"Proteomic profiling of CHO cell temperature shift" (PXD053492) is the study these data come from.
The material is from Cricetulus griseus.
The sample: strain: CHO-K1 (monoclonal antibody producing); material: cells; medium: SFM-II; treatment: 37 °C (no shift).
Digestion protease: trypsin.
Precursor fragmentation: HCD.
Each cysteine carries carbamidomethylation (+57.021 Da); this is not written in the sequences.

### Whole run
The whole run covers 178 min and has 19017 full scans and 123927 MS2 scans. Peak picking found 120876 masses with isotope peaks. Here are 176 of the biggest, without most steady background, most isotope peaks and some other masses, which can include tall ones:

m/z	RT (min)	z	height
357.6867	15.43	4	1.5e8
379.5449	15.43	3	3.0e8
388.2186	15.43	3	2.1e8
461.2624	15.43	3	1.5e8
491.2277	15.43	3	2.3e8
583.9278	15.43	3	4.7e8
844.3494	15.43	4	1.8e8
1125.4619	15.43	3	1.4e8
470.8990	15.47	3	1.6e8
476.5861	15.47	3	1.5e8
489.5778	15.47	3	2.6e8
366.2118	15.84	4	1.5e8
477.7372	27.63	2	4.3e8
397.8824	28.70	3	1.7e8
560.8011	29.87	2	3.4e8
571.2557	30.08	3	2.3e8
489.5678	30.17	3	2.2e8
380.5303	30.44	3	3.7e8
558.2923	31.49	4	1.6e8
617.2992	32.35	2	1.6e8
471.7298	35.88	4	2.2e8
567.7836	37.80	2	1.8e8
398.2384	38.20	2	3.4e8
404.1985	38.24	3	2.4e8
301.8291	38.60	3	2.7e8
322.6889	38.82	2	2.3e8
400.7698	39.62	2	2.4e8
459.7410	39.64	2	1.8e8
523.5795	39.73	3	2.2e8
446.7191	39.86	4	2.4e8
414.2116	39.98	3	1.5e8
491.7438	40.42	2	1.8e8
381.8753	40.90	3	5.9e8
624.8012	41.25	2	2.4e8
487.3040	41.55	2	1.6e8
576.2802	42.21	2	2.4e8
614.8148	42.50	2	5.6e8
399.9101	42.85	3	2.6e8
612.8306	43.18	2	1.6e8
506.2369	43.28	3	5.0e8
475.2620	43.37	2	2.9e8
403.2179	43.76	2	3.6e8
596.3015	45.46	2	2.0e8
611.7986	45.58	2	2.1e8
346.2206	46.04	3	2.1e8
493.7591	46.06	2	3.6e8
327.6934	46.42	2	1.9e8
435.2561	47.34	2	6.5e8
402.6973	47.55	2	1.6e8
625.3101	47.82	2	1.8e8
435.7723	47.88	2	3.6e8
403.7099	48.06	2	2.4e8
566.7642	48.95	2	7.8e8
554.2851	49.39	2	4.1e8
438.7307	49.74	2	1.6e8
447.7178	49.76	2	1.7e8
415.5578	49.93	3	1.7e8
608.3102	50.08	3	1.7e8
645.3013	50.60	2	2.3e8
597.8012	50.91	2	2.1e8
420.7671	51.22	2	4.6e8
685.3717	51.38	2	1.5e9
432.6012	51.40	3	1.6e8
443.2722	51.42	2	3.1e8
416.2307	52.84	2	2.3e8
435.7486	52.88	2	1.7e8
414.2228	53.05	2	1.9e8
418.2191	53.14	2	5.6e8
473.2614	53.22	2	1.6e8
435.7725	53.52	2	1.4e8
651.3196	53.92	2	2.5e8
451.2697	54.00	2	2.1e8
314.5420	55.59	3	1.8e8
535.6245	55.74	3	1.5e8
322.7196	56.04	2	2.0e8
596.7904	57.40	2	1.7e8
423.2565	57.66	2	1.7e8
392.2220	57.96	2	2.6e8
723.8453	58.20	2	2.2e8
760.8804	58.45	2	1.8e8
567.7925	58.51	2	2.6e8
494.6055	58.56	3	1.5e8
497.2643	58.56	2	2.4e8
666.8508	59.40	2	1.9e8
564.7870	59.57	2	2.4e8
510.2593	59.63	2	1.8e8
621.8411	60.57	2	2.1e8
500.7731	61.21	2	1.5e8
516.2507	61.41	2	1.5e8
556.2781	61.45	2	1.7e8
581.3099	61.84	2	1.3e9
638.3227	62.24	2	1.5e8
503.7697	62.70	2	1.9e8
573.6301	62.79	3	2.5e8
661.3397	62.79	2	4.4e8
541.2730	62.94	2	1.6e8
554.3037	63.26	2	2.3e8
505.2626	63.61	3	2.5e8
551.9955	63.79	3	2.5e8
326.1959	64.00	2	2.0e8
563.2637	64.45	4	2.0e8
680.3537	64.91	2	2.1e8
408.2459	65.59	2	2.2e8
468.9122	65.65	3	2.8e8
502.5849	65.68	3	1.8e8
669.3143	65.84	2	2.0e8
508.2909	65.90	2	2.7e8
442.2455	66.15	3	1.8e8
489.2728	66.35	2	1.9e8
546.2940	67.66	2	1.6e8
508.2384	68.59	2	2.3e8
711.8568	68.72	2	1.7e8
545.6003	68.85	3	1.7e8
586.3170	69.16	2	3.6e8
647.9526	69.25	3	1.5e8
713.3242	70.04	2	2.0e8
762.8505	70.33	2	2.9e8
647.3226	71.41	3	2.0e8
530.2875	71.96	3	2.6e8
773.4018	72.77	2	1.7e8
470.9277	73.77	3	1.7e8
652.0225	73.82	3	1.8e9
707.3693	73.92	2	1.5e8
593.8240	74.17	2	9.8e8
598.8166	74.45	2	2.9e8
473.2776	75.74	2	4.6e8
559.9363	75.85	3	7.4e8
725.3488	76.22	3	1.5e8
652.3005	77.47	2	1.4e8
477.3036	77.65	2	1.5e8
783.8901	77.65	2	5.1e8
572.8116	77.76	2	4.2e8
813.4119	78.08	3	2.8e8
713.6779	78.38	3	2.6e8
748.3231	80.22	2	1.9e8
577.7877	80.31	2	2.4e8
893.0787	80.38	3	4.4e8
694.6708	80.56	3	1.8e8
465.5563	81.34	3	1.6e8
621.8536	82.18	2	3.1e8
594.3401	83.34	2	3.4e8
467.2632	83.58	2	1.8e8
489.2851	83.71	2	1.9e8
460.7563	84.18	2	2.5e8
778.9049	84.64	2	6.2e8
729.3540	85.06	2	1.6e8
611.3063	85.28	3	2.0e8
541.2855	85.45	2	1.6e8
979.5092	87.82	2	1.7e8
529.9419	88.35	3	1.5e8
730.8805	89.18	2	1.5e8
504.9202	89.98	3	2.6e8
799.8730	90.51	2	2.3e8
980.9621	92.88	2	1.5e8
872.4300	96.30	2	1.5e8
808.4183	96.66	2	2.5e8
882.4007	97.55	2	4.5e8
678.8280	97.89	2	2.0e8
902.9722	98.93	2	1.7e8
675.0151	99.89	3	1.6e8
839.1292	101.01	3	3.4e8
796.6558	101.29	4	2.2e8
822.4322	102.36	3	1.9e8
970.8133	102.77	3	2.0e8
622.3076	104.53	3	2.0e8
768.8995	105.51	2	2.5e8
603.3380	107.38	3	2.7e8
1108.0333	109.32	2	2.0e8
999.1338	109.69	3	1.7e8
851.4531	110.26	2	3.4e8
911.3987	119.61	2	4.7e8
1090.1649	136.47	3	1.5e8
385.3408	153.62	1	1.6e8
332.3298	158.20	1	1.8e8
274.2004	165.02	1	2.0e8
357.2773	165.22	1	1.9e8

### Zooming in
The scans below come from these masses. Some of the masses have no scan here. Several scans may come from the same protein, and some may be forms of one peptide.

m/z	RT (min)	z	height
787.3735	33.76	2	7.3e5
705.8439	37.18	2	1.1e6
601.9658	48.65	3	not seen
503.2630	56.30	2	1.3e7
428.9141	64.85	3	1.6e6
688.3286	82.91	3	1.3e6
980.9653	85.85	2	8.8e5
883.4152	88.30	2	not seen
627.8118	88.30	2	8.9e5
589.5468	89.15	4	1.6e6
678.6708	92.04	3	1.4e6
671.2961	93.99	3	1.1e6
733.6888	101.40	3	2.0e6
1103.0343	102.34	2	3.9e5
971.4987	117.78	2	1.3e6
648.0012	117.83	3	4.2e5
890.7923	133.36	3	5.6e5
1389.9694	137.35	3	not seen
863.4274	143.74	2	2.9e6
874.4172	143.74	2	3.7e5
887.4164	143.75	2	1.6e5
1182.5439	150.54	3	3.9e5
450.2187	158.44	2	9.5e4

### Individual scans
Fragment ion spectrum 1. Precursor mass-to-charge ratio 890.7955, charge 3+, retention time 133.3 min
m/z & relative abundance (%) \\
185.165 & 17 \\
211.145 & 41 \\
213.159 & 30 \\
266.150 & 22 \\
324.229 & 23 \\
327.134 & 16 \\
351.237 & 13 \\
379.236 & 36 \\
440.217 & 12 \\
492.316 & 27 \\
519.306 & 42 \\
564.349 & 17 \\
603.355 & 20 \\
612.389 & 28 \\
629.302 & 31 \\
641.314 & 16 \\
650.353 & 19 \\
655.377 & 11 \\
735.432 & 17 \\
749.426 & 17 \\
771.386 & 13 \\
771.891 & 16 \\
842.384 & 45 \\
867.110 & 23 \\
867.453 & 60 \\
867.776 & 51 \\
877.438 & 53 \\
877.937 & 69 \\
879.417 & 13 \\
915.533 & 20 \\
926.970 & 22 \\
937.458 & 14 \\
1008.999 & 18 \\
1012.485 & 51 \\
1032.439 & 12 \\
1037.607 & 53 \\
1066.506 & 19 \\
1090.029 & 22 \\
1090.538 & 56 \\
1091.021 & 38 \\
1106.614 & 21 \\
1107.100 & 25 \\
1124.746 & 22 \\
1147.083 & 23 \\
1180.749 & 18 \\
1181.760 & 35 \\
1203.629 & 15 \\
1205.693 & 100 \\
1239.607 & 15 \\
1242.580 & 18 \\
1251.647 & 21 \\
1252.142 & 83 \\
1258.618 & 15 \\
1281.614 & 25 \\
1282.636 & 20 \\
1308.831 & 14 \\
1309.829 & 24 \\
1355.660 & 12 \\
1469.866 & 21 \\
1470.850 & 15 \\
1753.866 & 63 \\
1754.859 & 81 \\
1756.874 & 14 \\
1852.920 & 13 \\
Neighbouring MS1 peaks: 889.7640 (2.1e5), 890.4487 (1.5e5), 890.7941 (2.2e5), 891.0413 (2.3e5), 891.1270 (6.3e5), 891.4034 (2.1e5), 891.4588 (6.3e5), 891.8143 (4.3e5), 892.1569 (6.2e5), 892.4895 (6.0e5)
Proposed peptide: APPLIYYVPDFISKEEEDYLLR
Certainty: firm
Protein: Probable RNA/DNA demethylase ALKBH6 (Alkbh6, A0A8C2MYW3)
Fragment ions: 266.150 b3 | 324.229 int PLI | 351.237 a4 | 379.236 b4 | 440.217 int IYY | 492.316 b5 | 564.349 y4 | 641.314 y10 2+ | 650.353 int PLIYY | 655.377 b6 | 771.386 y12 2+ | 771.891 y12 2+ 13C | 867.110 y21 3+ | 867.453 b15 2+ | 877.438 y14 2+ | 877.937 y14 2+ 13C | 926.970 y15 2+ | 937.458 y7 | 1066.506 y8 | 1090.029 y17 2+ | 1090.538 y17 2+ 13C | 1239.607 b21-H2O 2+ | 1251.647 y20 2+ | 1281.614 y10 | 1753.866 y14 | 1754.859 y14 13C | 1852.920 y15

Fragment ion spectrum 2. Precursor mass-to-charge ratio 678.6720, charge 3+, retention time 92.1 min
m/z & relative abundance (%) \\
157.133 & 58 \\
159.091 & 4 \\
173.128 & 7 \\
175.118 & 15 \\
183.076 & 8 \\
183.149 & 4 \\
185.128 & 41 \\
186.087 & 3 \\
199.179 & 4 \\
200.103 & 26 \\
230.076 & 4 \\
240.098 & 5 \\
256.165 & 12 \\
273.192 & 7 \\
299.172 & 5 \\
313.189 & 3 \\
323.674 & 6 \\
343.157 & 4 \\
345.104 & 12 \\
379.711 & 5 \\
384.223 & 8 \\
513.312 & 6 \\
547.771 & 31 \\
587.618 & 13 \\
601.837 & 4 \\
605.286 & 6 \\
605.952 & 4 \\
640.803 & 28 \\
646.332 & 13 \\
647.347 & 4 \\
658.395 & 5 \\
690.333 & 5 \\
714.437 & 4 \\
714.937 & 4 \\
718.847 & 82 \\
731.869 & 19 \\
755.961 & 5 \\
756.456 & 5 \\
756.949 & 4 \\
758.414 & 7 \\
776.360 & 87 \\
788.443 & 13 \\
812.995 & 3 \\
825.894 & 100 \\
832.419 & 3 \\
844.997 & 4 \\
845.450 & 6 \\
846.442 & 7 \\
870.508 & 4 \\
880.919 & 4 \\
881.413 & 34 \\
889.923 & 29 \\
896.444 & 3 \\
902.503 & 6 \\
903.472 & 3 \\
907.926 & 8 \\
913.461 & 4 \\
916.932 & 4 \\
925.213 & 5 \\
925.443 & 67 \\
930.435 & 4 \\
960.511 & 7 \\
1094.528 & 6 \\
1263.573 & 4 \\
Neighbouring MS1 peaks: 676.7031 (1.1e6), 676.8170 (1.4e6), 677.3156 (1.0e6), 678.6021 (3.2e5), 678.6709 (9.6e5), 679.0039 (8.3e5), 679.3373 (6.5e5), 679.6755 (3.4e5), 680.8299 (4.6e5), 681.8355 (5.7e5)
Proposed peptide: ALAQVDGVADFSVDRWER
Certainty: firm
Protein: Oxygen-dependent coproporphyrinogen-III oxidase, mitochondrial (Cpox, A0A8C2M310)
Fragment ions: 157.133 a2 | 159.091 imm W | 175.118 y1 | 185.128 b2 | 200.103 int AQ | 256.165 b3 | 299.172 int AQV | 313.189 int LAQ | 323.674 y4 2+ | 384.223 b4 | 547.771 y8 2+ | 605.286 y9 2+ | 640.803 y10 2+ | 690.333 y11 2+ | 718.847 y12 2+ | 776.360 y13 2+ | 825.894 y14 2+ | 880.919 y15-H2O 2+ | 881.413 y15-NH3 2+ | 889.923 y15 2+ | 916.932 y16-NH3 2+ | 925.443 y16 2+ | 1094.528 y8 | 1263.573 y10-NH3

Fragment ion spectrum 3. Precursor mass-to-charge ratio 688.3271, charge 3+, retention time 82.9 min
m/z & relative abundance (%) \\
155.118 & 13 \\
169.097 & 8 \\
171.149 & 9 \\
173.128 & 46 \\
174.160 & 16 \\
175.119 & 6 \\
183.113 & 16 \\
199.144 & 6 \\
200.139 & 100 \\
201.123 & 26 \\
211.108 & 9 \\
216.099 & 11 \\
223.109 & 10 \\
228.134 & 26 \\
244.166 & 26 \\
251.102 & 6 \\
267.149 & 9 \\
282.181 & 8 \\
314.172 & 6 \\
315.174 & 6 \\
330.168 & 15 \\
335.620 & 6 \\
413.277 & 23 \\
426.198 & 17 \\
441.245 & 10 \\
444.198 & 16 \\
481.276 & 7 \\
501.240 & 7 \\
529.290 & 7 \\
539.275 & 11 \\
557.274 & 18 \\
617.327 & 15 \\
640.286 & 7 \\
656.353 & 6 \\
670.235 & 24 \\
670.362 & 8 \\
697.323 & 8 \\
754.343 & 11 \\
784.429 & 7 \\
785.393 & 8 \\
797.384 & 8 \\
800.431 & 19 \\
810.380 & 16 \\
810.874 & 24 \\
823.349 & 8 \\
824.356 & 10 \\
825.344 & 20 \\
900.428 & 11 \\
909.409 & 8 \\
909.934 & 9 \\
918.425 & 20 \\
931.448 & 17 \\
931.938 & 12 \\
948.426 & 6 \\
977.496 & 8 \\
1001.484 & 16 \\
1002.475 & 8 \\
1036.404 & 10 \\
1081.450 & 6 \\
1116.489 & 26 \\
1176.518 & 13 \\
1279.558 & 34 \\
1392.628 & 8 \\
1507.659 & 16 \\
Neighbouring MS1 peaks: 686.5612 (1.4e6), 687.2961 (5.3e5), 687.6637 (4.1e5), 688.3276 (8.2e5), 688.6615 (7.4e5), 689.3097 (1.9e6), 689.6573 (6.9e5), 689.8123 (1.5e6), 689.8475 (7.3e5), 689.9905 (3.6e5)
Proposed peptide: NLGGTLDLYDTDEHFQPK
Certainty: firm
Protein: Prolyl 3-hydroxylase OGFOD1 (H671_3g8736, A0A061IFR3)
Fragment ions: 200.139 a2 | 211.108 b2-NH3 | 216.099 int GGT | 228.134 b2 | 244.166 y2 | 267.149 b3-H2O | 330.168 int TLD | 426.198 b5-NH3 | 501.240 y8 2+ | 539.275 b6-NH3 | 640.286 y10 2+ | 656.353 y5 | 754.343 y12 2+ | 784.429 b8 | 785.393 y6 | 810.874 y13 2+ | 900.428 y7 | 909.409 y16-H2O 2+ | 918.425 y16 2+ | 1001.484 y8 | 1116.489 y9 | 1279.558 y10 | 1392.628 y11 | 1507.659 y12

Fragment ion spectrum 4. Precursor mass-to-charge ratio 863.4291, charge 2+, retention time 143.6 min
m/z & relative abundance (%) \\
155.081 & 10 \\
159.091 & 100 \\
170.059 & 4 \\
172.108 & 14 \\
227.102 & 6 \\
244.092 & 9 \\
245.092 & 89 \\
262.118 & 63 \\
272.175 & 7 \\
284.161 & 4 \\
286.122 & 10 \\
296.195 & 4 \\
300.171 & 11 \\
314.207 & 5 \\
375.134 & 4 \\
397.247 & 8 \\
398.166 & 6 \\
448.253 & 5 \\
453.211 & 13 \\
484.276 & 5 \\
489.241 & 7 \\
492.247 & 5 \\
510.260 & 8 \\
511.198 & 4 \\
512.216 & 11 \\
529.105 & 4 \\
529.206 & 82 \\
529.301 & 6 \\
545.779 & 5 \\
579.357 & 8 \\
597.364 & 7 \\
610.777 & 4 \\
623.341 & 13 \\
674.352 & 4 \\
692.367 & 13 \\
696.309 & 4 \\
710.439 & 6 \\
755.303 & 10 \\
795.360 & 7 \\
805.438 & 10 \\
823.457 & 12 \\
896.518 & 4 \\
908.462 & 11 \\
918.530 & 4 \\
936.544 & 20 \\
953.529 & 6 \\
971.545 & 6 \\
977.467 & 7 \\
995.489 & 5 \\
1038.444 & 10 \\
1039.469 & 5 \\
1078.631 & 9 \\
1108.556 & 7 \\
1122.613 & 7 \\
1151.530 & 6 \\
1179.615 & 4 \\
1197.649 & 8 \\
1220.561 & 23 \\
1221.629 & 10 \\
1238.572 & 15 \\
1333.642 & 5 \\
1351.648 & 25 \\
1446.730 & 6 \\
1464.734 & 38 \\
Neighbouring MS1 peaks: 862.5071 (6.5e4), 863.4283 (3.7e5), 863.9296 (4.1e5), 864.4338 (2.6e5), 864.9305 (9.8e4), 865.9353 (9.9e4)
Proposed peptide: GADPGMPEPSVLSLLWG
Certainty: firm
Protein: Mitochondrial import receptor subunit TOM7 homolog (Tomm7, A0A8C2QPV1)
Fragment ions: 155.081 int PG | 159.091 imm W | 227.102 int PE | 244.092 b3 | 262.118 y2 | 272.175 int LW-CO | 284.161 int PSV | 286.122 int PGM | 296.195 int LSL-H2O | 300.171 int LW | 314.207 int LSL | 397.247 int PSVL | 398.166 b5 | 484.276 int PSVLS | 511.198 b6-H2O | 512.216 int PGMPE | 529.206 b6 | 623.341 int PEPSVL | 755.303 b8 | 971.545 y9 | 1038.444 b11 | 1151.530 b12 | 1197.649 y11 | 1220.561 b13-H2O | 1238.572 b13 | 1333.642 b14-H2O | 1351.648 b14 | 1446.730 b15-H2O | 1464.734 b15

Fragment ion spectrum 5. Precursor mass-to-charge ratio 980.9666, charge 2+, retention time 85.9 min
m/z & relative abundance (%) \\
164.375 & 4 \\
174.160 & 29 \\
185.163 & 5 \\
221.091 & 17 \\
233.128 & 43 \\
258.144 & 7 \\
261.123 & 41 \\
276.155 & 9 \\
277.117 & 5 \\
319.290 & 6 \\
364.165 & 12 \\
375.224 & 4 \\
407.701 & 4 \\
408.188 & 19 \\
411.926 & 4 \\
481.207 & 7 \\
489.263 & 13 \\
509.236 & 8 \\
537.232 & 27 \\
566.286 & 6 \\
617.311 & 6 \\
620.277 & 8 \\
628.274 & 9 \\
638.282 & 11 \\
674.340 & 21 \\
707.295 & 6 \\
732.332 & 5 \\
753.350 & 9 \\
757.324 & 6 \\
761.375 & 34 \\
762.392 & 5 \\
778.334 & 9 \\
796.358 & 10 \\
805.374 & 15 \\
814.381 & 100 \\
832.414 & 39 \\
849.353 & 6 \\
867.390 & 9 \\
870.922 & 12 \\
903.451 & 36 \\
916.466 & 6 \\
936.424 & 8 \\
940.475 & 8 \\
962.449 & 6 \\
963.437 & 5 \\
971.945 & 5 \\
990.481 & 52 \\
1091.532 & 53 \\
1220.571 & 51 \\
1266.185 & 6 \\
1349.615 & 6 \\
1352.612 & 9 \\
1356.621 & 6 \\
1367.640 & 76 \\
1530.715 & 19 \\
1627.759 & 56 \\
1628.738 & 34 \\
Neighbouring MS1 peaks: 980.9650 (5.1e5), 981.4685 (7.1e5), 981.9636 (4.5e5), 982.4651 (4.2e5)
Proposed peptide: YGIPYFETSAASGQNVEK
Certainty: firm
Protein: small monomeric GTPase (Rab27b, A0A8C2LIB5)
Fragment ions: 221.091 b2 | 233.128 int PY-CO | 258.144 y2-H2O | 261.123 int PY | 276.155 y2 | 277.117 int FE | 375.224 y3 | 408.188 int PYF | 489.263 y4 | 537.232 int PYFE | 638.282 int PYFET | 674.340 y6 | 761.375 y7 | 805.374 y15-H2O 2+ | 814.381 y15 2+ | 832.414 y8 | 870.922 y16 2+ | 903.451 y9 | 990.481 y10 | 1091.532 y11 | 1220.571 y12 | 1367.640 y13 | 1530.715 y14 | 1627.759 y15

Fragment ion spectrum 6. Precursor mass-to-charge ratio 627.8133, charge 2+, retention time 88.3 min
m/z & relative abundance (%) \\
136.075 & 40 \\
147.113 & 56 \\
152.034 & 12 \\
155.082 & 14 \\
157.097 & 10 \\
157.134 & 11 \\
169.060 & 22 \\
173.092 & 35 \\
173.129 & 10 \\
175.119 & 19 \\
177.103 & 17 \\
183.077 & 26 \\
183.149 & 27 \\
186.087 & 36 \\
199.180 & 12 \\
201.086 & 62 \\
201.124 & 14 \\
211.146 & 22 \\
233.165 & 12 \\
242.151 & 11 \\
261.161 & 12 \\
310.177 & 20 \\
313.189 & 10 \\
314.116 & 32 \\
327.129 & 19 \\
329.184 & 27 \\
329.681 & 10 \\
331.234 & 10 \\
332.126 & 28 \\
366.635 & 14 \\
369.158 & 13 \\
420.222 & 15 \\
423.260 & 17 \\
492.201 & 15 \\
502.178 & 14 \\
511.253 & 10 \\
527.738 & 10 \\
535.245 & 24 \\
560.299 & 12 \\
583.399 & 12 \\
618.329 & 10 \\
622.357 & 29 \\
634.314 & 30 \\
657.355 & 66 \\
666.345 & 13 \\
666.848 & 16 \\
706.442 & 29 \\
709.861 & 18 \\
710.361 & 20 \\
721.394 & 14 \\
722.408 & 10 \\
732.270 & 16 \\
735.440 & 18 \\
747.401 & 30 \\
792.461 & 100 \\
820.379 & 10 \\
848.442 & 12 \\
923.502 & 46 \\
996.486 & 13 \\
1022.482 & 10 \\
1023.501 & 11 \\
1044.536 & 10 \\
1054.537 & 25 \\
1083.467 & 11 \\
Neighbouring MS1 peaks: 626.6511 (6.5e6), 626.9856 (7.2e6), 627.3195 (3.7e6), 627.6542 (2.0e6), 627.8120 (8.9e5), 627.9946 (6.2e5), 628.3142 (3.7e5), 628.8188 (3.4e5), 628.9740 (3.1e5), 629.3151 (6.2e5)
Proposed peptide: EAMMGLAQLYK
Certainty: fair
Could also be: EAMMGLAQIYK, speculative
These differ only by I and L, which have the same mass.
Protein: PDS5 cohesin associated factor A (Pds5a, A0A8C2LFI0)
Fragment ions (top candidate): 136.075 imm Y | 147.113 y1 | 173.092 a2 | 183.077 b2-H2O | 201.086 b2 | 242.151 int QL | 310.177 y2 | 313.189 int LAQ | 314.116 b3-H2O | 332.126 b3 | 423.260 y3 | 502.178 b5-H2O | 622.357 y5 | 735.440 y6 | 792.461 y7 | 923.502 y8 | 1054.537 y9

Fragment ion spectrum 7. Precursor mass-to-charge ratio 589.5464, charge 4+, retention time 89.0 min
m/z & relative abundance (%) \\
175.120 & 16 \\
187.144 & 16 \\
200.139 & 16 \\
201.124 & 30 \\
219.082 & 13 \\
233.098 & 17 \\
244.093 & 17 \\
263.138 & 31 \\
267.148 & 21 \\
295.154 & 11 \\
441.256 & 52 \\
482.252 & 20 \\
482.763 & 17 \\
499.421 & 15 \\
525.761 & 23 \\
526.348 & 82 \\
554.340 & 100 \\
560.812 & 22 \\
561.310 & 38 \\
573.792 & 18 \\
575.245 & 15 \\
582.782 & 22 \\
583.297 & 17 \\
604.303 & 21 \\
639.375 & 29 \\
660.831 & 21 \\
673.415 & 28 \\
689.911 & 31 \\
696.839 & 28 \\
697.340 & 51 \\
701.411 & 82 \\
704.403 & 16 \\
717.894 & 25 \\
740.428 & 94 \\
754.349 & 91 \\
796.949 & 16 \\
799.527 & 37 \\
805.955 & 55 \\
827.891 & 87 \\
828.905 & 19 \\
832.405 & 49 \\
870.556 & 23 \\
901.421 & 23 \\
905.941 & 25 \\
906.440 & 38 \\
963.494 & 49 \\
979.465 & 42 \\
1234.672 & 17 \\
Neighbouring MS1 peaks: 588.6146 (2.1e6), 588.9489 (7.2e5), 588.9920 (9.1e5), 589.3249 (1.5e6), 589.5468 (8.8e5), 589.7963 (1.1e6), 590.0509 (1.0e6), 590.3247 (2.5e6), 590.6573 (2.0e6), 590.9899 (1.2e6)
Proposed peptide: RGIGGIFFDDLNSPSKEEAFR
Certainty: good
Protein: Oxygen-dependent coproporphyrinogen-III oxidase, mitochondrial (Cpox, A0A8C2M310)
Fragment ions: 175.120 y1 | 441.256 b5 | 482.252 b9 2+ | 525.761 y9 2+ | 554.340 b6 | 573.792 y10-H2O 2+ | 582.782 y10 2+ | 673.415 a7 | 696.839 b13 2+ | 701.411 b7 | 754.349 y13 2+ | 827.891 y14 2+ | 901.421 y15 2+ | 963.494 b9

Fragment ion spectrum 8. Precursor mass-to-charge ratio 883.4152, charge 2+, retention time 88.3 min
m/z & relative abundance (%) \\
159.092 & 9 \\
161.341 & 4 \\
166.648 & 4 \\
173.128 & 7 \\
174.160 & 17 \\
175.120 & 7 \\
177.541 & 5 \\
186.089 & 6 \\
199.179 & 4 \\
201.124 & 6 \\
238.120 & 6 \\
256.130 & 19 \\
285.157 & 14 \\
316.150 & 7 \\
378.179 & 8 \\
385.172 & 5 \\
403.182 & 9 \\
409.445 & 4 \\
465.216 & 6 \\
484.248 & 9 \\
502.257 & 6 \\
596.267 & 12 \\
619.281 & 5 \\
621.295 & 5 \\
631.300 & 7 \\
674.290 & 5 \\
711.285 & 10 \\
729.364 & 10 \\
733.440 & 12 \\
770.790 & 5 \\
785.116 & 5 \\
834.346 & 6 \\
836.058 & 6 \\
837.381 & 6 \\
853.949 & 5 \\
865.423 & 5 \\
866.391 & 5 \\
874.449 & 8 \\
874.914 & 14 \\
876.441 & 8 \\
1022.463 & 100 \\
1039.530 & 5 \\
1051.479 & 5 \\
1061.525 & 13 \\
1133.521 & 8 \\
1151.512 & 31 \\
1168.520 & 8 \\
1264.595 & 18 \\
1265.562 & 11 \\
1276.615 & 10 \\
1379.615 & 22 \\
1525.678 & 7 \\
Proposed peptide: VSSIDLEPTIDMSCAK
Certainty: good
Protein: Prolyl 3-hydroxylase OGFOD1 (H671_3g8736, A0A061IFR3)
Fragment ions: 201.124 y2-NH3 | 256.130 b3-H2O | 316.150 int SID | 378.179 y3 | 403.182 int SSID | 465.216 y4 | 484.248 b5-H2O | 502.257 b5 | 711.285 y6 | 874.914 prec-NH3 2+ | 1022.463 y9 | 1151.512 y10 | 1264.595 y11 | 1379.615 y12

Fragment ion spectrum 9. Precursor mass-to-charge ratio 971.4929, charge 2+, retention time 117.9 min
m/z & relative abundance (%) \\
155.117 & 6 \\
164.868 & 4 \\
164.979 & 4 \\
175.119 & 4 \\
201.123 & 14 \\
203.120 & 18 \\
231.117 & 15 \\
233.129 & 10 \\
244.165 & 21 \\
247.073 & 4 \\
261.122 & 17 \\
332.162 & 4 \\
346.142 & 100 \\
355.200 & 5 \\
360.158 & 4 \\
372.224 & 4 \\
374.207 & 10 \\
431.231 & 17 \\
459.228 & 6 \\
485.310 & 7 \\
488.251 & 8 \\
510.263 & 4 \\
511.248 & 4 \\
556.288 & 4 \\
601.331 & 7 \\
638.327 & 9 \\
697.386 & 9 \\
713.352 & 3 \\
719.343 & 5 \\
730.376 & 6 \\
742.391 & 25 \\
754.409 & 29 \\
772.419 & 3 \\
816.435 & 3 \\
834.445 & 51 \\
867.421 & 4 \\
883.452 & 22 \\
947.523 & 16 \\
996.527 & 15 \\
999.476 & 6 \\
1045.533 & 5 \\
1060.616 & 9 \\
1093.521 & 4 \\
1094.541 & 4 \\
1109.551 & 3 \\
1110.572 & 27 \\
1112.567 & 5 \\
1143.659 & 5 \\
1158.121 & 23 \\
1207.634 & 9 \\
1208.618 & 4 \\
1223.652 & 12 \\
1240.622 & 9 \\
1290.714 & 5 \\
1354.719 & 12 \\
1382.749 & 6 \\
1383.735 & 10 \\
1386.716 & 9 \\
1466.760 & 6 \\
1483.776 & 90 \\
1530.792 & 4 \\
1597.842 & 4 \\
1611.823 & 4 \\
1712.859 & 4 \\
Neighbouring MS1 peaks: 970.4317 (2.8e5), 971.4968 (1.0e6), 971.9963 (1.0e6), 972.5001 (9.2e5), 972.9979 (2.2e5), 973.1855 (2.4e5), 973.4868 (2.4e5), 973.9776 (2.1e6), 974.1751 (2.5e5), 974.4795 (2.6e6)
Proposed peptide: VMDIPYLNLEGPDLQPK
Certainty: good
Protein: Poly(A)-specific ribonuclease PARN (Parn, A0A9J7GF52)
Fragment ions: 203.120 a2 | 231.117 b2 | 233.129 int PY-CO | 244.165 y2 | 247.073 int MD | 261.122 int PY | 346.142 b3 | 355.200 y3-NH3 | 360.158 int MDI | 372.224 y3 | 374.207 int IPY | 431.231 a4 | 459.228 b4 | 485.310 y4 | 488.251 int PYLN | 601.331 int PYLNL | 697.386 y6 | 719.343 b6 | 730.376 int PYLNLE | 742.391 y13 2+ | 754.409 y7 | 883.452 y8 | 996.527 y9 | 1110.572 y10 | 1223.652 y11 | 1386.716 y12 | 1466.760 y13-NH3 | 1483.776 y13
Probable co-eluting peptide: LAM(ox)QEFM(ox)ILPVGASTFR/2 at m/z 971.99, with 175.119 y1 | 332.162 b3 | 510.263 y4 | 638.327 y6 | 834.445 y8 | 947.523 y9 | 1060.616 y10 | 1354.719 y12 | 1611.823 y14

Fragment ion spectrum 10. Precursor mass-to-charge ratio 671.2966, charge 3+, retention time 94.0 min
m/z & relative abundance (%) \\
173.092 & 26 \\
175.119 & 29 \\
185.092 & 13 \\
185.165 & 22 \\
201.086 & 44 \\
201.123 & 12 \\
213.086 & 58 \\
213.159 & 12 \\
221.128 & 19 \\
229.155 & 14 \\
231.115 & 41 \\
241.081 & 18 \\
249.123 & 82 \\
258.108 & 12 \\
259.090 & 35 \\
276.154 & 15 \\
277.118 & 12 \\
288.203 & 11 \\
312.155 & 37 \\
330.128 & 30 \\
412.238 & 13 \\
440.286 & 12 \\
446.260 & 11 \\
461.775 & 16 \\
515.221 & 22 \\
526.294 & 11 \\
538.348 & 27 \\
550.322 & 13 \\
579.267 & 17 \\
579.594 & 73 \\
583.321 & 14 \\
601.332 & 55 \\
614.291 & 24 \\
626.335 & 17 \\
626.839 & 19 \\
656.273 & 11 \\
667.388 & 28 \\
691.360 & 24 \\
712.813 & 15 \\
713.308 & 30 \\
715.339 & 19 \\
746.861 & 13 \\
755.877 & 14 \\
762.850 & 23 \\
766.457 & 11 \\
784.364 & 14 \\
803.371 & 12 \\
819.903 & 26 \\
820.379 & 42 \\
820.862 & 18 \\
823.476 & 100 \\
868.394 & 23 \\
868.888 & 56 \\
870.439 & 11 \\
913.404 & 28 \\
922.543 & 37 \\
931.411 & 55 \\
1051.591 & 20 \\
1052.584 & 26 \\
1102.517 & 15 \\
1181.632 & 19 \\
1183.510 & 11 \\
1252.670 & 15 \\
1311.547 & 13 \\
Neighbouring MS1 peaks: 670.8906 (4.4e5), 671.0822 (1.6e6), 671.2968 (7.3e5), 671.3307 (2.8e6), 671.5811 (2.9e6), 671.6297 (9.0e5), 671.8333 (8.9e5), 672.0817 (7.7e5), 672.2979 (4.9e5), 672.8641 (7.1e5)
Proposed peptide: no reliable match
A peptide near this m/z would explain some peaks: TFEHVTSEIGAEEAEEVGVEHLLR/4 at m/z 671.08, with 175.119 y1 | 249.123 b2 | 288.203 y2 | 538.348 y4 | 614.291 b5 | 667.388 y5 | 715.339 b6 | 766.457 y6 | 823.476 y7 | 922.543 y8 | 931.411 b8 | 1051.591 y9

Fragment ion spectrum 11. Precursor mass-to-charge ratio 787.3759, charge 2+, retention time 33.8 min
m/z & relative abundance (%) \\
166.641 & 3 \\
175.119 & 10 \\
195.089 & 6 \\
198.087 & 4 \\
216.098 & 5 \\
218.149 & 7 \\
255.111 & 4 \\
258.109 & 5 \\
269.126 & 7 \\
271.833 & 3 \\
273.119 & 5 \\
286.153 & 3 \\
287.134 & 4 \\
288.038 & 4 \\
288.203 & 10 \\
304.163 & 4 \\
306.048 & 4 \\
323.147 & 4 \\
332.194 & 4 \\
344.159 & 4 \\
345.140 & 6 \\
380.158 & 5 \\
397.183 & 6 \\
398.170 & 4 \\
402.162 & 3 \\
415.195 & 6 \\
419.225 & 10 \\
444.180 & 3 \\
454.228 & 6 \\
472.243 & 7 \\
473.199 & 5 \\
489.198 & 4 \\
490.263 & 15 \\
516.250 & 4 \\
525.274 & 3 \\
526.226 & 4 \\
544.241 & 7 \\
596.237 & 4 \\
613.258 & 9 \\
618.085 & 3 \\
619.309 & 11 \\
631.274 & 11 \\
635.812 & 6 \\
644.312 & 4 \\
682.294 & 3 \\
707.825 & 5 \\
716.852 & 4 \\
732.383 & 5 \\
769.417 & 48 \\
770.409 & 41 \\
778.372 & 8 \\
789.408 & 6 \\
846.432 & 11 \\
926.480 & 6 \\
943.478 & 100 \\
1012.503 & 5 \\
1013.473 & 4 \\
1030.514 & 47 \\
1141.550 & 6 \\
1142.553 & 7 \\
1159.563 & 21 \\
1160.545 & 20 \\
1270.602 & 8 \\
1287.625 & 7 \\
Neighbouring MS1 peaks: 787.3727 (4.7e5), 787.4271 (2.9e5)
Proposed peptide: AAGSQESPGGLEASNAK
Certainty: firm
Protein: PDS5 cohesin associated factor A (Pds5a, A0A8C2LFI0)
Fragment ions: 198.087 int SQ-H2O | 216.098 int SQ | 218.149 y2 | 255.111 int GSQ-H2O | 258.109 int QE | 269.126 b4-H2O | 273.119 int GSQ | 287.134 b4 | 332.194 y3 | 344.159 int AGSQ | 345.140 int SQE | 397.183 b5-H2O | 398.170 b5-NH3 | 402.162 int GSQE | 415.195 b5 | 419.225 y4 | 454.228 int PGGLE | 472.243 y10 2+ | 490.263 y5 | 526.226 b6-H2O | 544.241 b6 | 613.258 b7-H2O | 619.309 y6 | 631.274 b7 | 635.812 y13-NH3 2+ | 644.312 y13 2+ | 707.825 y15-NH3 2+ | 732.383 y7 | 778.372 prec-H2O 2+ | 789.408 y8 | 846.432 y9 | 943.478 y10 | 1012.503 y11-H2O | 1013.473 y11-NH3 | 1030.514 y11 | 1141.550 y12-H2O | 1142.553 y12-NH3 | 1159.563 y12 | 1270.602 y13-NH3 | 1287.625 y13

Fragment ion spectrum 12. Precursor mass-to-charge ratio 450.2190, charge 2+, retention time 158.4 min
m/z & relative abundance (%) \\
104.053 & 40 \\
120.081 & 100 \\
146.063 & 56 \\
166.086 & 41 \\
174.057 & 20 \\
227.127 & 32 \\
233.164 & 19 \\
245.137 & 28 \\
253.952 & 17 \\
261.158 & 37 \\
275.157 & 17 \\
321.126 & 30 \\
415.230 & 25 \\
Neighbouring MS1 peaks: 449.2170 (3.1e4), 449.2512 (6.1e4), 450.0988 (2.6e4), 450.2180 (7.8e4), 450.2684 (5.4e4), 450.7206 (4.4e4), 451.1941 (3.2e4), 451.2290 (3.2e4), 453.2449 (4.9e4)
Proposed peptide: not identified

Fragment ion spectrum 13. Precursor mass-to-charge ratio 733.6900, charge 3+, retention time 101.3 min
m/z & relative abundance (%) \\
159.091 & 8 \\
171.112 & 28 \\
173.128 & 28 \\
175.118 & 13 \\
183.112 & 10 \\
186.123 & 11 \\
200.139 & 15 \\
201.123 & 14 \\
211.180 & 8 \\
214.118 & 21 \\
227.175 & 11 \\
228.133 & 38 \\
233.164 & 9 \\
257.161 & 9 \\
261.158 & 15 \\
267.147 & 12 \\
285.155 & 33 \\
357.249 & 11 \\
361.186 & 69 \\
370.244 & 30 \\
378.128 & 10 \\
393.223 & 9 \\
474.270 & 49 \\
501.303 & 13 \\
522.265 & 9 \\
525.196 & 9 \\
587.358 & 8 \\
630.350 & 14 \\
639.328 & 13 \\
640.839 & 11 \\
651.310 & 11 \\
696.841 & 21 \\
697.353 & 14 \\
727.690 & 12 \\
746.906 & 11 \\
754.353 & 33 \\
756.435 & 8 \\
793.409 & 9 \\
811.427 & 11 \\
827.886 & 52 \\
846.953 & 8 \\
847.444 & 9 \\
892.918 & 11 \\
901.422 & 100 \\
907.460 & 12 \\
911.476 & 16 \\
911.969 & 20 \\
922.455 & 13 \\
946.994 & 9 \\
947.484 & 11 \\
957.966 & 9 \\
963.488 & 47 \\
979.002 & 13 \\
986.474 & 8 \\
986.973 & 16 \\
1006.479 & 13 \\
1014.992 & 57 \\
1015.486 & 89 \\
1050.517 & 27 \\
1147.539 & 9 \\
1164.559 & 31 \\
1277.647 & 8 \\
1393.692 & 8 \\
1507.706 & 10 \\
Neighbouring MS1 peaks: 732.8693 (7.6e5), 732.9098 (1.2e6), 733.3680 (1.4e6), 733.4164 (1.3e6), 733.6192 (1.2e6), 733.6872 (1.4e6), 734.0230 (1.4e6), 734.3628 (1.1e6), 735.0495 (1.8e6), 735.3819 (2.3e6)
Compared with scan 7, this peptide measures about 156.11 Da lighter. The peaks in common include scan 7's y1, y13 2+, y14 2+ and y15 2+. Moved by the same mass: scan 7's b5 to 285.155 (b4 here).
Proposed peptide: GIGGIFFDDLNSPSKEEAFR
Certainty: firm
Protein: Oxygen-dependent coproporphyrinogen-III oxidase, mitochondrial (Cpox, A0A8C2M310)
Fragment ions: 171.112 b2 | 175.118 y1 | 200.139 a3 | 228.133 b3 | 233.164 int IF-CO | 257.161 a4 | 261.158 int IF | 267.147 b4-H2O | 285.155 b4 | 378.128 int FDD | 393.223 y3 | 522.265 y4 | 525.196 int FFDD | 639.328 y11 2+ | 651.310 y5 | 696.841 y12 2+ | 727.690 prec-H2O 3+ | 754.353 y13 2+ | 827.886 y14 2+ | 892.918 y15-NH3 2+ | 901.422 y15 2+ | 957.966 y16 2+ | 963.488 y8 | 986.474 y17 2+ | 986.973 y17 2+ 13C | 1006.479 y18-NH3 2+ | 1014.992 y18 2+ | 1015.486 y18 2+ 13C | 1050.517 y9 | 1147.539 y10-NH3 | 1164.559 y10 | 1277.647 y11 | 1507.706 y13

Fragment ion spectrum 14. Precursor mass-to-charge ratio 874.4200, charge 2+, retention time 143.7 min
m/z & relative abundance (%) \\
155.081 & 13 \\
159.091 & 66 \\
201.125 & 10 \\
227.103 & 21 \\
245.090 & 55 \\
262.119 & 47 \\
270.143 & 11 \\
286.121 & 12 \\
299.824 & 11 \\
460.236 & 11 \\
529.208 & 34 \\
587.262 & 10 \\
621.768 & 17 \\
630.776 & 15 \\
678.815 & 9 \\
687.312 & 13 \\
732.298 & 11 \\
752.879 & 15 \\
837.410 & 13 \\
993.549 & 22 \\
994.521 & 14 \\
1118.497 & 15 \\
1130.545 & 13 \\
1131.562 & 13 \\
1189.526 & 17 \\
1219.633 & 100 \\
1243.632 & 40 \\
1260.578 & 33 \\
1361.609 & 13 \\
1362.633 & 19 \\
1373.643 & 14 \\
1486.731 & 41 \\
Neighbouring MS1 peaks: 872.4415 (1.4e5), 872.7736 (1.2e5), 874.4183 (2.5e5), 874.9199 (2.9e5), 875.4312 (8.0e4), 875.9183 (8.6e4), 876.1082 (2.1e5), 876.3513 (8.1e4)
Proposed peptide: GADPGMPEPSVLSLLWG with a sodium ion in place of a proton (+21.982 Da) (unlocalised)
Certainty: tentative
Protein: Mitochondrial import receptor subunit TOM7 homolog (Tomm7, A0A8C2QPV1), if the peptide is right
Fragment ions: 155.081 int PG | 159.091 imm W | 201.125 int LS | 262.119 y2 | 286.121 int PGM | 529.208 b6 | 1219.633 y11 | 1373.643 b14 | 1486.731 b15

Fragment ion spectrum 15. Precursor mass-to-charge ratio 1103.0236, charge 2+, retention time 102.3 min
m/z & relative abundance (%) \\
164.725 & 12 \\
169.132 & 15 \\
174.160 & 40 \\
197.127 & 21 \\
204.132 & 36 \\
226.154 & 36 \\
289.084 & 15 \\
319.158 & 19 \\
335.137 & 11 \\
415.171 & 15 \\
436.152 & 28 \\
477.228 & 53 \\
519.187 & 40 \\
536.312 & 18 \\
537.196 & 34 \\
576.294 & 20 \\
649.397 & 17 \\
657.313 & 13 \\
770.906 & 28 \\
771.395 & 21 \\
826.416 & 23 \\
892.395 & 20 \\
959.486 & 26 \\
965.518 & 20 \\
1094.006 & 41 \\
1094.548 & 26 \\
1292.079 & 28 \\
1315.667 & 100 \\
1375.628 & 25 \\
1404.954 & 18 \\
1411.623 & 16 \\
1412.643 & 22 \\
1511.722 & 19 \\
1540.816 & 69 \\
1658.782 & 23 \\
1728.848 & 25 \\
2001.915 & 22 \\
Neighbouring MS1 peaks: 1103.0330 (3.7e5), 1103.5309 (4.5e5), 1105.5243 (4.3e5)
Proposed peptide: (ac)-MDFTQPKPAAALCGVVSADGK
Certainty: good
Protein: PDS5 cohesin associated factor A (Pds5a, A0A8C2LFI0)
Fragment ions: 204.132 y2 | 226.154 int PK | 289.084 b2 | 319.158 y3 | 436.152 b3 | 477.228 y5 | 519.187 b4-H2O | 536.312 int PKPAAA | 537.196 b4 | 576.294 y6 | 770.906 y16 2+ | 826.416 y17-NH3 2+ | 1315.667 y14 | 1540.816 y16 | 1728.848 b16 | 2001.915 b19

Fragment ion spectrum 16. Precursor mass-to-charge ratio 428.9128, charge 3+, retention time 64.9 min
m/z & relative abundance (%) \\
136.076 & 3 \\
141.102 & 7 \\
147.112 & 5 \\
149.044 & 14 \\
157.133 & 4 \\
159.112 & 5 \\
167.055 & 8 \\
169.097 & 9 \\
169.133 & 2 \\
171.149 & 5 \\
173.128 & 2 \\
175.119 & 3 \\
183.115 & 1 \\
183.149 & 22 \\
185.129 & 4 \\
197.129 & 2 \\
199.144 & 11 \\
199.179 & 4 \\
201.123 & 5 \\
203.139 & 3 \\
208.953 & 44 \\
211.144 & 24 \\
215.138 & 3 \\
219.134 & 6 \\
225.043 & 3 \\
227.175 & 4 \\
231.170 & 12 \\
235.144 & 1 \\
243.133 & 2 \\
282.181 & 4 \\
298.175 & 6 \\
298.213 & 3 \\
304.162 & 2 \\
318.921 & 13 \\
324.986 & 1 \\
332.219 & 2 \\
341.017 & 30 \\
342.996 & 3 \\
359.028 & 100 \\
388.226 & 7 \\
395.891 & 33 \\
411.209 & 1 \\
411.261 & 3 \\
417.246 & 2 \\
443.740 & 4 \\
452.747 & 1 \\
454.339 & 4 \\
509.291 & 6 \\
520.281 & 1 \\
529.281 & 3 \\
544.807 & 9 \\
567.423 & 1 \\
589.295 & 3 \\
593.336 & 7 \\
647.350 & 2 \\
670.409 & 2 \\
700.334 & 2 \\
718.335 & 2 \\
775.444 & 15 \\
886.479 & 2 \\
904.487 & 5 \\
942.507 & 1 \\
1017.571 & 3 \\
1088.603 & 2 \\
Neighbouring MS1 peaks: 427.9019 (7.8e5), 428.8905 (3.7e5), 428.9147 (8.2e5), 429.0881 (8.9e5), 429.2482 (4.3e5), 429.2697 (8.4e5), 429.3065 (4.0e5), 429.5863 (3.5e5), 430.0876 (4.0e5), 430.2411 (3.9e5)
Proposed peptide: VPALEPFRVEK
Certainty: good
Protein: Probable RNA/DNA demethylase ALKBH6 (Alkbh6, A0A8C2MYW3)
Fragment ions: 147.112 y1 | 169.133 a2 | 197.129 b2 | 388.226 y6 2+ | 395.891 y10 3+ | 443.740 y7-H2O 2+ | 452.747 y7 2+ | 509.291 y8 2+ | 544.807 y9 2+ | 593.336 y10 2+ | 775.444 y6 | 886.479 y7-H2O | 904.487 y7 | 1017.571 y8 | 1088.603 y9

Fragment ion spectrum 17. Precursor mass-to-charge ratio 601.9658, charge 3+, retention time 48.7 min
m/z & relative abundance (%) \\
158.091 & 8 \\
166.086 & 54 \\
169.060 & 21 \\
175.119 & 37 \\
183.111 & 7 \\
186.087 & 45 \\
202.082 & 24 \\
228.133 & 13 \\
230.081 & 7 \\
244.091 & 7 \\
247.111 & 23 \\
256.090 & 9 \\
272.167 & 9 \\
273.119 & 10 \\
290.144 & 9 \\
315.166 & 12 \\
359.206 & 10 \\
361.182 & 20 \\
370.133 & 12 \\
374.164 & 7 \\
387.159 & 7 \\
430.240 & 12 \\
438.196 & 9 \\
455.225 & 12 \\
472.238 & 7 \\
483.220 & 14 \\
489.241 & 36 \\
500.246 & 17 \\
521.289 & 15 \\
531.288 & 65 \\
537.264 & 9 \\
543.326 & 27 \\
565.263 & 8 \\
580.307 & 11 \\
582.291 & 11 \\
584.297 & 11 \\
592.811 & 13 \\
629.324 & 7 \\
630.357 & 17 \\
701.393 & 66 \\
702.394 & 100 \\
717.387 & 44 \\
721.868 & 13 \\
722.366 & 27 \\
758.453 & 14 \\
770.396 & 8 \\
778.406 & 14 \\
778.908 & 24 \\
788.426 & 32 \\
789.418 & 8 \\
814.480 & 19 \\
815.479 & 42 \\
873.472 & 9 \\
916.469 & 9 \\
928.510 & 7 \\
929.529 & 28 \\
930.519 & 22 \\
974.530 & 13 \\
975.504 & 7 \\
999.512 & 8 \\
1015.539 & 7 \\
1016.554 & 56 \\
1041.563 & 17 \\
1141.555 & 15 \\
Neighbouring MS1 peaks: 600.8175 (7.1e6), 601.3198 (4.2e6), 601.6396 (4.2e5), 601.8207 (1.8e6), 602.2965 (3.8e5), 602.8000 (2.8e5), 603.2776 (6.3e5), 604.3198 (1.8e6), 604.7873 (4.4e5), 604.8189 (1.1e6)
Proposed peptide: SSQASALNEQASVTASPR
Certainty: firm
Protein: General vesicular transport factor p115 (Uso1, A0A9J7F096)
Fragment ions: 158.091 y1-NH3 | 175.119 y1 | 359.206 y3 | 374.164 b4 | 430.240 y4 | 531.288 y5 | 630.357 y6 | 717.387 y7 | 788.426 y8 | 1141.555 y11-H2O
Probable co-eluting peptide: ANSNLVLQADR/2 at m/z 600.82, with 186.087 b2 | 273.119 b3 | 290.144 y2 | 361.182 y3 | 387.159 b4 | 489.241 y4 | 500.246 b5 | 701.393 y6 | 814.480 y7

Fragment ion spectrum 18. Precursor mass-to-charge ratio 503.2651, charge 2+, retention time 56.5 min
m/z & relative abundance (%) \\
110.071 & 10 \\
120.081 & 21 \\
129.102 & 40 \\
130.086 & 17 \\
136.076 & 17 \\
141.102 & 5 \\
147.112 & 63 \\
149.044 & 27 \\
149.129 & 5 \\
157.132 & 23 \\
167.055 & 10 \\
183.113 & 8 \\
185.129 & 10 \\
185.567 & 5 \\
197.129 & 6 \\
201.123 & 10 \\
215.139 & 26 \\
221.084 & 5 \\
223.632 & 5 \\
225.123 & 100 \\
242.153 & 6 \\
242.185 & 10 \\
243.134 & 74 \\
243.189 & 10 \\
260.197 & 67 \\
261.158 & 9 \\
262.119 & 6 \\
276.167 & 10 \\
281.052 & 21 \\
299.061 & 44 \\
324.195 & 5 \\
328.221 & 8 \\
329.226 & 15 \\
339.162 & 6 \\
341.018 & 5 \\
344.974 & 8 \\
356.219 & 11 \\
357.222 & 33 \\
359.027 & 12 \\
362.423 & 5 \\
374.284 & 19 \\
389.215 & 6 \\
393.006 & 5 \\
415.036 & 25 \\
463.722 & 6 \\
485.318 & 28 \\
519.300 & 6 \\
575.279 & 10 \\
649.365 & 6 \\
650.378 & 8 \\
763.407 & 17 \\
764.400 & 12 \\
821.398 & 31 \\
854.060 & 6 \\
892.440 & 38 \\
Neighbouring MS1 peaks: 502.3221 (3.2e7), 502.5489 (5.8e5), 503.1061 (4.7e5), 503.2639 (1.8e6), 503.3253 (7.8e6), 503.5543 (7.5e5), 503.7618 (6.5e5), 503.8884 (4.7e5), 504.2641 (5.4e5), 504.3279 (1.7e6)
Proposed peptide: IENFLQNK
Certainty: good
Protein: Poly(A)-specific ribonuclease PARN (Parn, A0A9J7GF52)
Fragment ions: 120.081 imm F | 129.102 y1-H2O | 130.086 y1-NH3 | 147.112 y1 | 215.139 a2 | 225.123 b2-H2O | 243.134 b2 | 261.158 y2 | 339.162 b3-H2O | 389.215 y3 | 649.365 y5 | 763.407 y6 | 892.440 y7

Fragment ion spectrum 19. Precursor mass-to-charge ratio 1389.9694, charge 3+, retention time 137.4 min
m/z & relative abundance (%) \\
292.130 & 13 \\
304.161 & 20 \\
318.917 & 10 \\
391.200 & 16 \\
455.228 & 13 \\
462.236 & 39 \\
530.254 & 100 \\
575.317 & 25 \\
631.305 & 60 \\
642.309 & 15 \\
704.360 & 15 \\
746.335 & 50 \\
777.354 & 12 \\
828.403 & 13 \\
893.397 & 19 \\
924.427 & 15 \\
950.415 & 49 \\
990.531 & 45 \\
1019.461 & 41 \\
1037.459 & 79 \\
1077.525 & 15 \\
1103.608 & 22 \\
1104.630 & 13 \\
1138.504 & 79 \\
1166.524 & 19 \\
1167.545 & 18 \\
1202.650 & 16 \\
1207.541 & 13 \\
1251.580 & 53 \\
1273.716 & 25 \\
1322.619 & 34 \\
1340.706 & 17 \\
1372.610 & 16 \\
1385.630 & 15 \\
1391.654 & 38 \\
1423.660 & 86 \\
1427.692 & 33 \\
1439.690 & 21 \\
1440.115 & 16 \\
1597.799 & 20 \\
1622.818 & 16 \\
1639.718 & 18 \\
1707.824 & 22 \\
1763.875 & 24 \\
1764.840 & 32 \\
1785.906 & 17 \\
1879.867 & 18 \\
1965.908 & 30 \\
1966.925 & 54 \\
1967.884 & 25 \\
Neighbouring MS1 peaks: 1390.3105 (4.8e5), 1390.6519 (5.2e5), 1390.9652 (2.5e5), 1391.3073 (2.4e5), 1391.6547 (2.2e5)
Proposed peptide: VYQAIEEADFFAIDGEFSGISDGPSVTALTSGFDTPEER
Certainty: firm
Protein: Poly(A)-specific ribonuclease PARN (Parn, A0A9J7GF52)
Fragment ions: 292.130 int YQ | 304.161 y2 | 391.200 b3 | 462.236 b4 | 530.254 y4 | 575.317 b5 | 631.305 y5 | 704.360 b6 | 746.335 y6 | 893.397 y7 | 950.415 y8 | 1019.461 b9 | 1037.459 y9 | 1138.504 y10 | 1166.524 b10 | 1251.580 y11 | 1322.619 y12 | 1423.660 y13 | 1763.875 y17 | 1965.908 y19 | 1966.925 y19 13C

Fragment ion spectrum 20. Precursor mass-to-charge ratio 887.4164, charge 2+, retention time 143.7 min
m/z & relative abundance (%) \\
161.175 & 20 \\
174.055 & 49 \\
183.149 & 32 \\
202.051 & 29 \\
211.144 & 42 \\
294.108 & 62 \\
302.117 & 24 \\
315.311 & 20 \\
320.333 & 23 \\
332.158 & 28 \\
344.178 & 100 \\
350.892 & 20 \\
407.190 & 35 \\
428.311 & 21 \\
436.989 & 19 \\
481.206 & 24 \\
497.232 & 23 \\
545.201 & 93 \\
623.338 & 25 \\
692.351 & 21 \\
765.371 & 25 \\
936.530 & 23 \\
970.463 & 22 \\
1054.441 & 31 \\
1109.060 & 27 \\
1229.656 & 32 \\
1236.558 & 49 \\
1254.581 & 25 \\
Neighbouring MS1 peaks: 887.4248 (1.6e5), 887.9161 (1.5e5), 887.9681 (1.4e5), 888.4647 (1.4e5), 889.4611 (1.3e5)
Proposed peptide: GADPGM(ox)PEPSVLSLLW(diox)G
Certainty: speculative
Could also be: GADP(ox)GMPEPSVLSLLW(diox)G, speculative
Positional isomers that this scan does not fully resolve.
Protein: Mitochondrial import receptor subunit TOM7 homolog (Tomm7, A0A8C2QPV1), if the peptide is right
Fragment ions (top candidate): 294.108 y2 | 302.117 int PGM(ox) | 407.190 y3 | 481.206 b6-CH4SO | 545.201 b6 | 623.338 int PEPSVL | 1054.441 b11 | 1229.656 y11 | 1236.558 b13-H2O | 1254.581 b13

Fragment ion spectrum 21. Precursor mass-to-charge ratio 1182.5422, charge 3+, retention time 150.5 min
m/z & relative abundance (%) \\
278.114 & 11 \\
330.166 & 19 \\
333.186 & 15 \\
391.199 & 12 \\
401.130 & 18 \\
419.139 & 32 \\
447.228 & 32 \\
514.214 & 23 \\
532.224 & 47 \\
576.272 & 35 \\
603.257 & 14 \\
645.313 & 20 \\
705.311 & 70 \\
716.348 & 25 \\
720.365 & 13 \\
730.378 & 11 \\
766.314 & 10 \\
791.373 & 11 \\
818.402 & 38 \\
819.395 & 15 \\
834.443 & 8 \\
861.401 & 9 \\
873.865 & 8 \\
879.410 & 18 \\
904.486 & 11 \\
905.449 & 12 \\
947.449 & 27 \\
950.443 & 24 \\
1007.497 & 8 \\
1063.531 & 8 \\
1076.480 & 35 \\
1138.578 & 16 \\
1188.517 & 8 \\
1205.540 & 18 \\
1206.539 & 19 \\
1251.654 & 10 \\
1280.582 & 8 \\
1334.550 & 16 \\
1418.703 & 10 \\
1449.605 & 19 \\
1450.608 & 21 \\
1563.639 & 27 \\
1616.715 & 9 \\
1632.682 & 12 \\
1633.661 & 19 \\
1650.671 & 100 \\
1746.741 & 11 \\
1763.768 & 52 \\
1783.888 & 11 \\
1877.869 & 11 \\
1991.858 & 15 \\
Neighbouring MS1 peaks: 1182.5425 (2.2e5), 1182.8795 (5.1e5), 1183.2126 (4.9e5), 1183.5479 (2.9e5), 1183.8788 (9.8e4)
Proposed peptide: SDSEIIAYALDTLYNIISNDEEEEIEENSAR
Certainty: firm
Protein: General vesicular transport factor p115 (Uso1, A0A9J7F096)
Fragment ions: 278.114 int YN | 330.166 int SEI | 333.186 y3 | 391.199 int LYN | 401.130 b4-H2O | 419.139 b4 | 447.228 y4 | 514.214 b5-H2O | 532.224 b5 | 576.272 y5 | 603.257 y10 2+ | 645.313 b6 | 705.311 y6 | 716.348 b7 | 818.402 y7 | 861.401 b8-H2O | 873.865 y15-NH3 2+ | 879.410 b8 | 947.449 y8 | 950.443 b9 | 1063.531 b10 | 1076.480 y9 | 1188.517 y10-NH3 | 1205.540 y10 | 1206.539 y10 13C | 1334.550 y11 | 1449.605 y12 | 1450.608 y12 13C | 1563.639 y13 | 1632.682 y14-H2O | 1633.661 y14-NH3 | 1650.671 y14 | 1746.741 y15-NH3 | 1763.768 y15

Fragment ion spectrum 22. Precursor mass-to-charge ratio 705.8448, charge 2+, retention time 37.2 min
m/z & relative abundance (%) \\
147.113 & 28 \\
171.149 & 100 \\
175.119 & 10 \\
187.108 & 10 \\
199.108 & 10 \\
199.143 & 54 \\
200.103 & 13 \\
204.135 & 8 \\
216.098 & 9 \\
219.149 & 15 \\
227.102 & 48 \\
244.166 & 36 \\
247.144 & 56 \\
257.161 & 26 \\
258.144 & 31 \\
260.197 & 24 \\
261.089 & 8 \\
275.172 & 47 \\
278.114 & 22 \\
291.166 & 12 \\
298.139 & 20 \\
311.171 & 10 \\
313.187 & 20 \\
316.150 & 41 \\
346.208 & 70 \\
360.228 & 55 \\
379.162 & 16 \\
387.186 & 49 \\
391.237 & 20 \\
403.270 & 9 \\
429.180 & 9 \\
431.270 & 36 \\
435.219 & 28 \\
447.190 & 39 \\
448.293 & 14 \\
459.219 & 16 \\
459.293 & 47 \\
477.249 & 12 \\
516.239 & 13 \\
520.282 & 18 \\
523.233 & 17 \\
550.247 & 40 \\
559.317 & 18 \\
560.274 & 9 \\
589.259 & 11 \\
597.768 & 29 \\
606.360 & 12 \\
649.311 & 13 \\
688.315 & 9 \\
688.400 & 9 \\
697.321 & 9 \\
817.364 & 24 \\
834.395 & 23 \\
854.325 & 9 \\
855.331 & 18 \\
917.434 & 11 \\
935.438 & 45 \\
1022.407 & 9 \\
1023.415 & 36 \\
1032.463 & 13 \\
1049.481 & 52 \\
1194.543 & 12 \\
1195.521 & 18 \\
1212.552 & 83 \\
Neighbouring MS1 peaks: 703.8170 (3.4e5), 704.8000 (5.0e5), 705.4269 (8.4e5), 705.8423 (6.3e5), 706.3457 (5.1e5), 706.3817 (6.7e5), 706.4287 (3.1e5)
Proposed peptide: VVYNTQGVDGSSGK
Certainty: firm
Protein: small monomeric GTPase (Rab27b, A0A8C2LIB5)
Fragment ions: 147.113 y1 | 171.149 a2 | 187.108 y2-NH3 | 199.143 b2 | 204.135 y2 | 216.098 int NT | 278.114 int YN | 291.166 y3 | 316.150 y7-H2O 2+ | 379.162 int YNT | 435.219 y5 | 459.219 b4-NH3 | 516.239 y11-H2O 2+ | 550.247 y6 | 560.274 b5-NH3 | 597.768 y12-H2O 2+ | 649.311 y7 | 688.315 y8-H2O | 697.321 prec-NH3 2+ | 817.364 y9-NH3 | 834.395 y9 | 917.434 y10-H2O | 935.438 y10 | 1032.463 y11-NH3 | 1049.481 y11 | 1194.543 y12-H2O | 1195.521 y12-NH3 | 1212.552 y12

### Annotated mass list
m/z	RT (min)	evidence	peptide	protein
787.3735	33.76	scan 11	AAGSQESPGGLEASNAK	Pds5a
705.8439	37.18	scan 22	VVYNTQGVDGSSGK	Rab27b
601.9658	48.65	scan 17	SSQASALNEQASVTASPR	Uso1
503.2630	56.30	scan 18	IENFLQNK	Parn
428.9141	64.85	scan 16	VPALEPFRVEK	Alkbh6
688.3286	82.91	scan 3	NLGGTLDLYDTDEHFQPK	Prolyl 3-hydroxylase OGFOD1 (A0A061IFR3)
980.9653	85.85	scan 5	YGIPYFETSAASGQNVEK	Rab27b
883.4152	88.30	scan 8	VSSIDLEPTIDMSCAK	Prolyl 3-hydroxylase OGFOD1 (A0A061IFR3)
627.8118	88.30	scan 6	EAMMGLAQLYK (I or L uncertain)	Pds5a
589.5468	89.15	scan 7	RGIGGIFFDDLNSPSKEEAFR	Cpox
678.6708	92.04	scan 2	ALAQVDGVADFSVDRWER	Cpox
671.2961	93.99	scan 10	unlabelled	-
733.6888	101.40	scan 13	GIGGIFFDDLNSPSKEEAFR	Cpox
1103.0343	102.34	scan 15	(ac)-MDFTQPKPAAALCGVVSADGK	Pds5a
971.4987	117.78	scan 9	VMDIPYLNLEGPDLQPK	Parn
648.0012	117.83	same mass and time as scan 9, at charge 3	VMDIPYLNLEGPDLQPK	Parn
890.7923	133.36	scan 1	APPLIYYVPDFISKEEEDYLLR	Alkbh6
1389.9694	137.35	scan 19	VYQAIEEADFFAIDGEFSGISDGPSVTALTSGFDTPEER	Parn
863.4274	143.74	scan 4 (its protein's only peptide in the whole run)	GADPGMPEPSVLSLLWG	Tomm7 (rests on one peptide)
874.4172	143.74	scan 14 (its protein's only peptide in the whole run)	GADPGMPEPSVLSLLWG + a sodium ion in place of a proton (+21.982 Da) (site open) (only a guess)	Tomm7, if the peptide is right (rests on one peptide)
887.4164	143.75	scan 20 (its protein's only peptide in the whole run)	GADPGM(ox)PEPSVLSLLW(diox)G (only a guess)	Tomm7, if the peptide is right (rests on one peptide)
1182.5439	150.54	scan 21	SDSEIIAYALDTLYNIISNDEEEEIEENSAR	Uso1
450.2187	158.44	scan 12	unlabelled	-

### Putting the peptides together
- Scans 1 and 16: 2 peptides of Probable RNA/DNA demethylase ALKBH6 (Alkbh6, A0A8C2MYW3). These scans cover residues 8-40 of its 238 residues.
- Scans 2, 7 and 13: 3 peptides of Oxygen-dependent coproporphyrinogen-III oxidase, mitochondrial (Cpox, A0A8C2M310). These scans cover residues 155-172 and 321-341 of its 443 residues.
- Scans 3 and 8: 2 peptides of Prolyl 3-hydroxylase OGFOD1 (H671_3g8736, A0A061IFR3). These scans cover residues 130-145 and 177-194 of its 568 residues.
- Scans 5 and 22: 2 peptides of small monomeric GTPase (Rab27b, A0A8C2LIB5). These scans cover residues 51-64 and 155-172 of its 218 residues.
- Scans 6, 11 and 15: 3 peptides of PDS5 cohesin associated factor A (Pds5a, A0A8C2LFI0). These scans cover residues 1-21, 416-426 and 1298-1314 of its 1336 residues.
- Scans 9, 18 and 19: 3 peptides of Poly(A)-specific ribonuclease PARN (Parn, A0A9J7GF52). These scans cover residues 15-53, 181-188 and 420-436 of its 656 residues.
- Scans 17 and 21: 2 peptides of General vesicular transport factor p115 (Uso1, A0A9J7F096). These scans cover residues 74-104 and 772-789 of its 966 residues.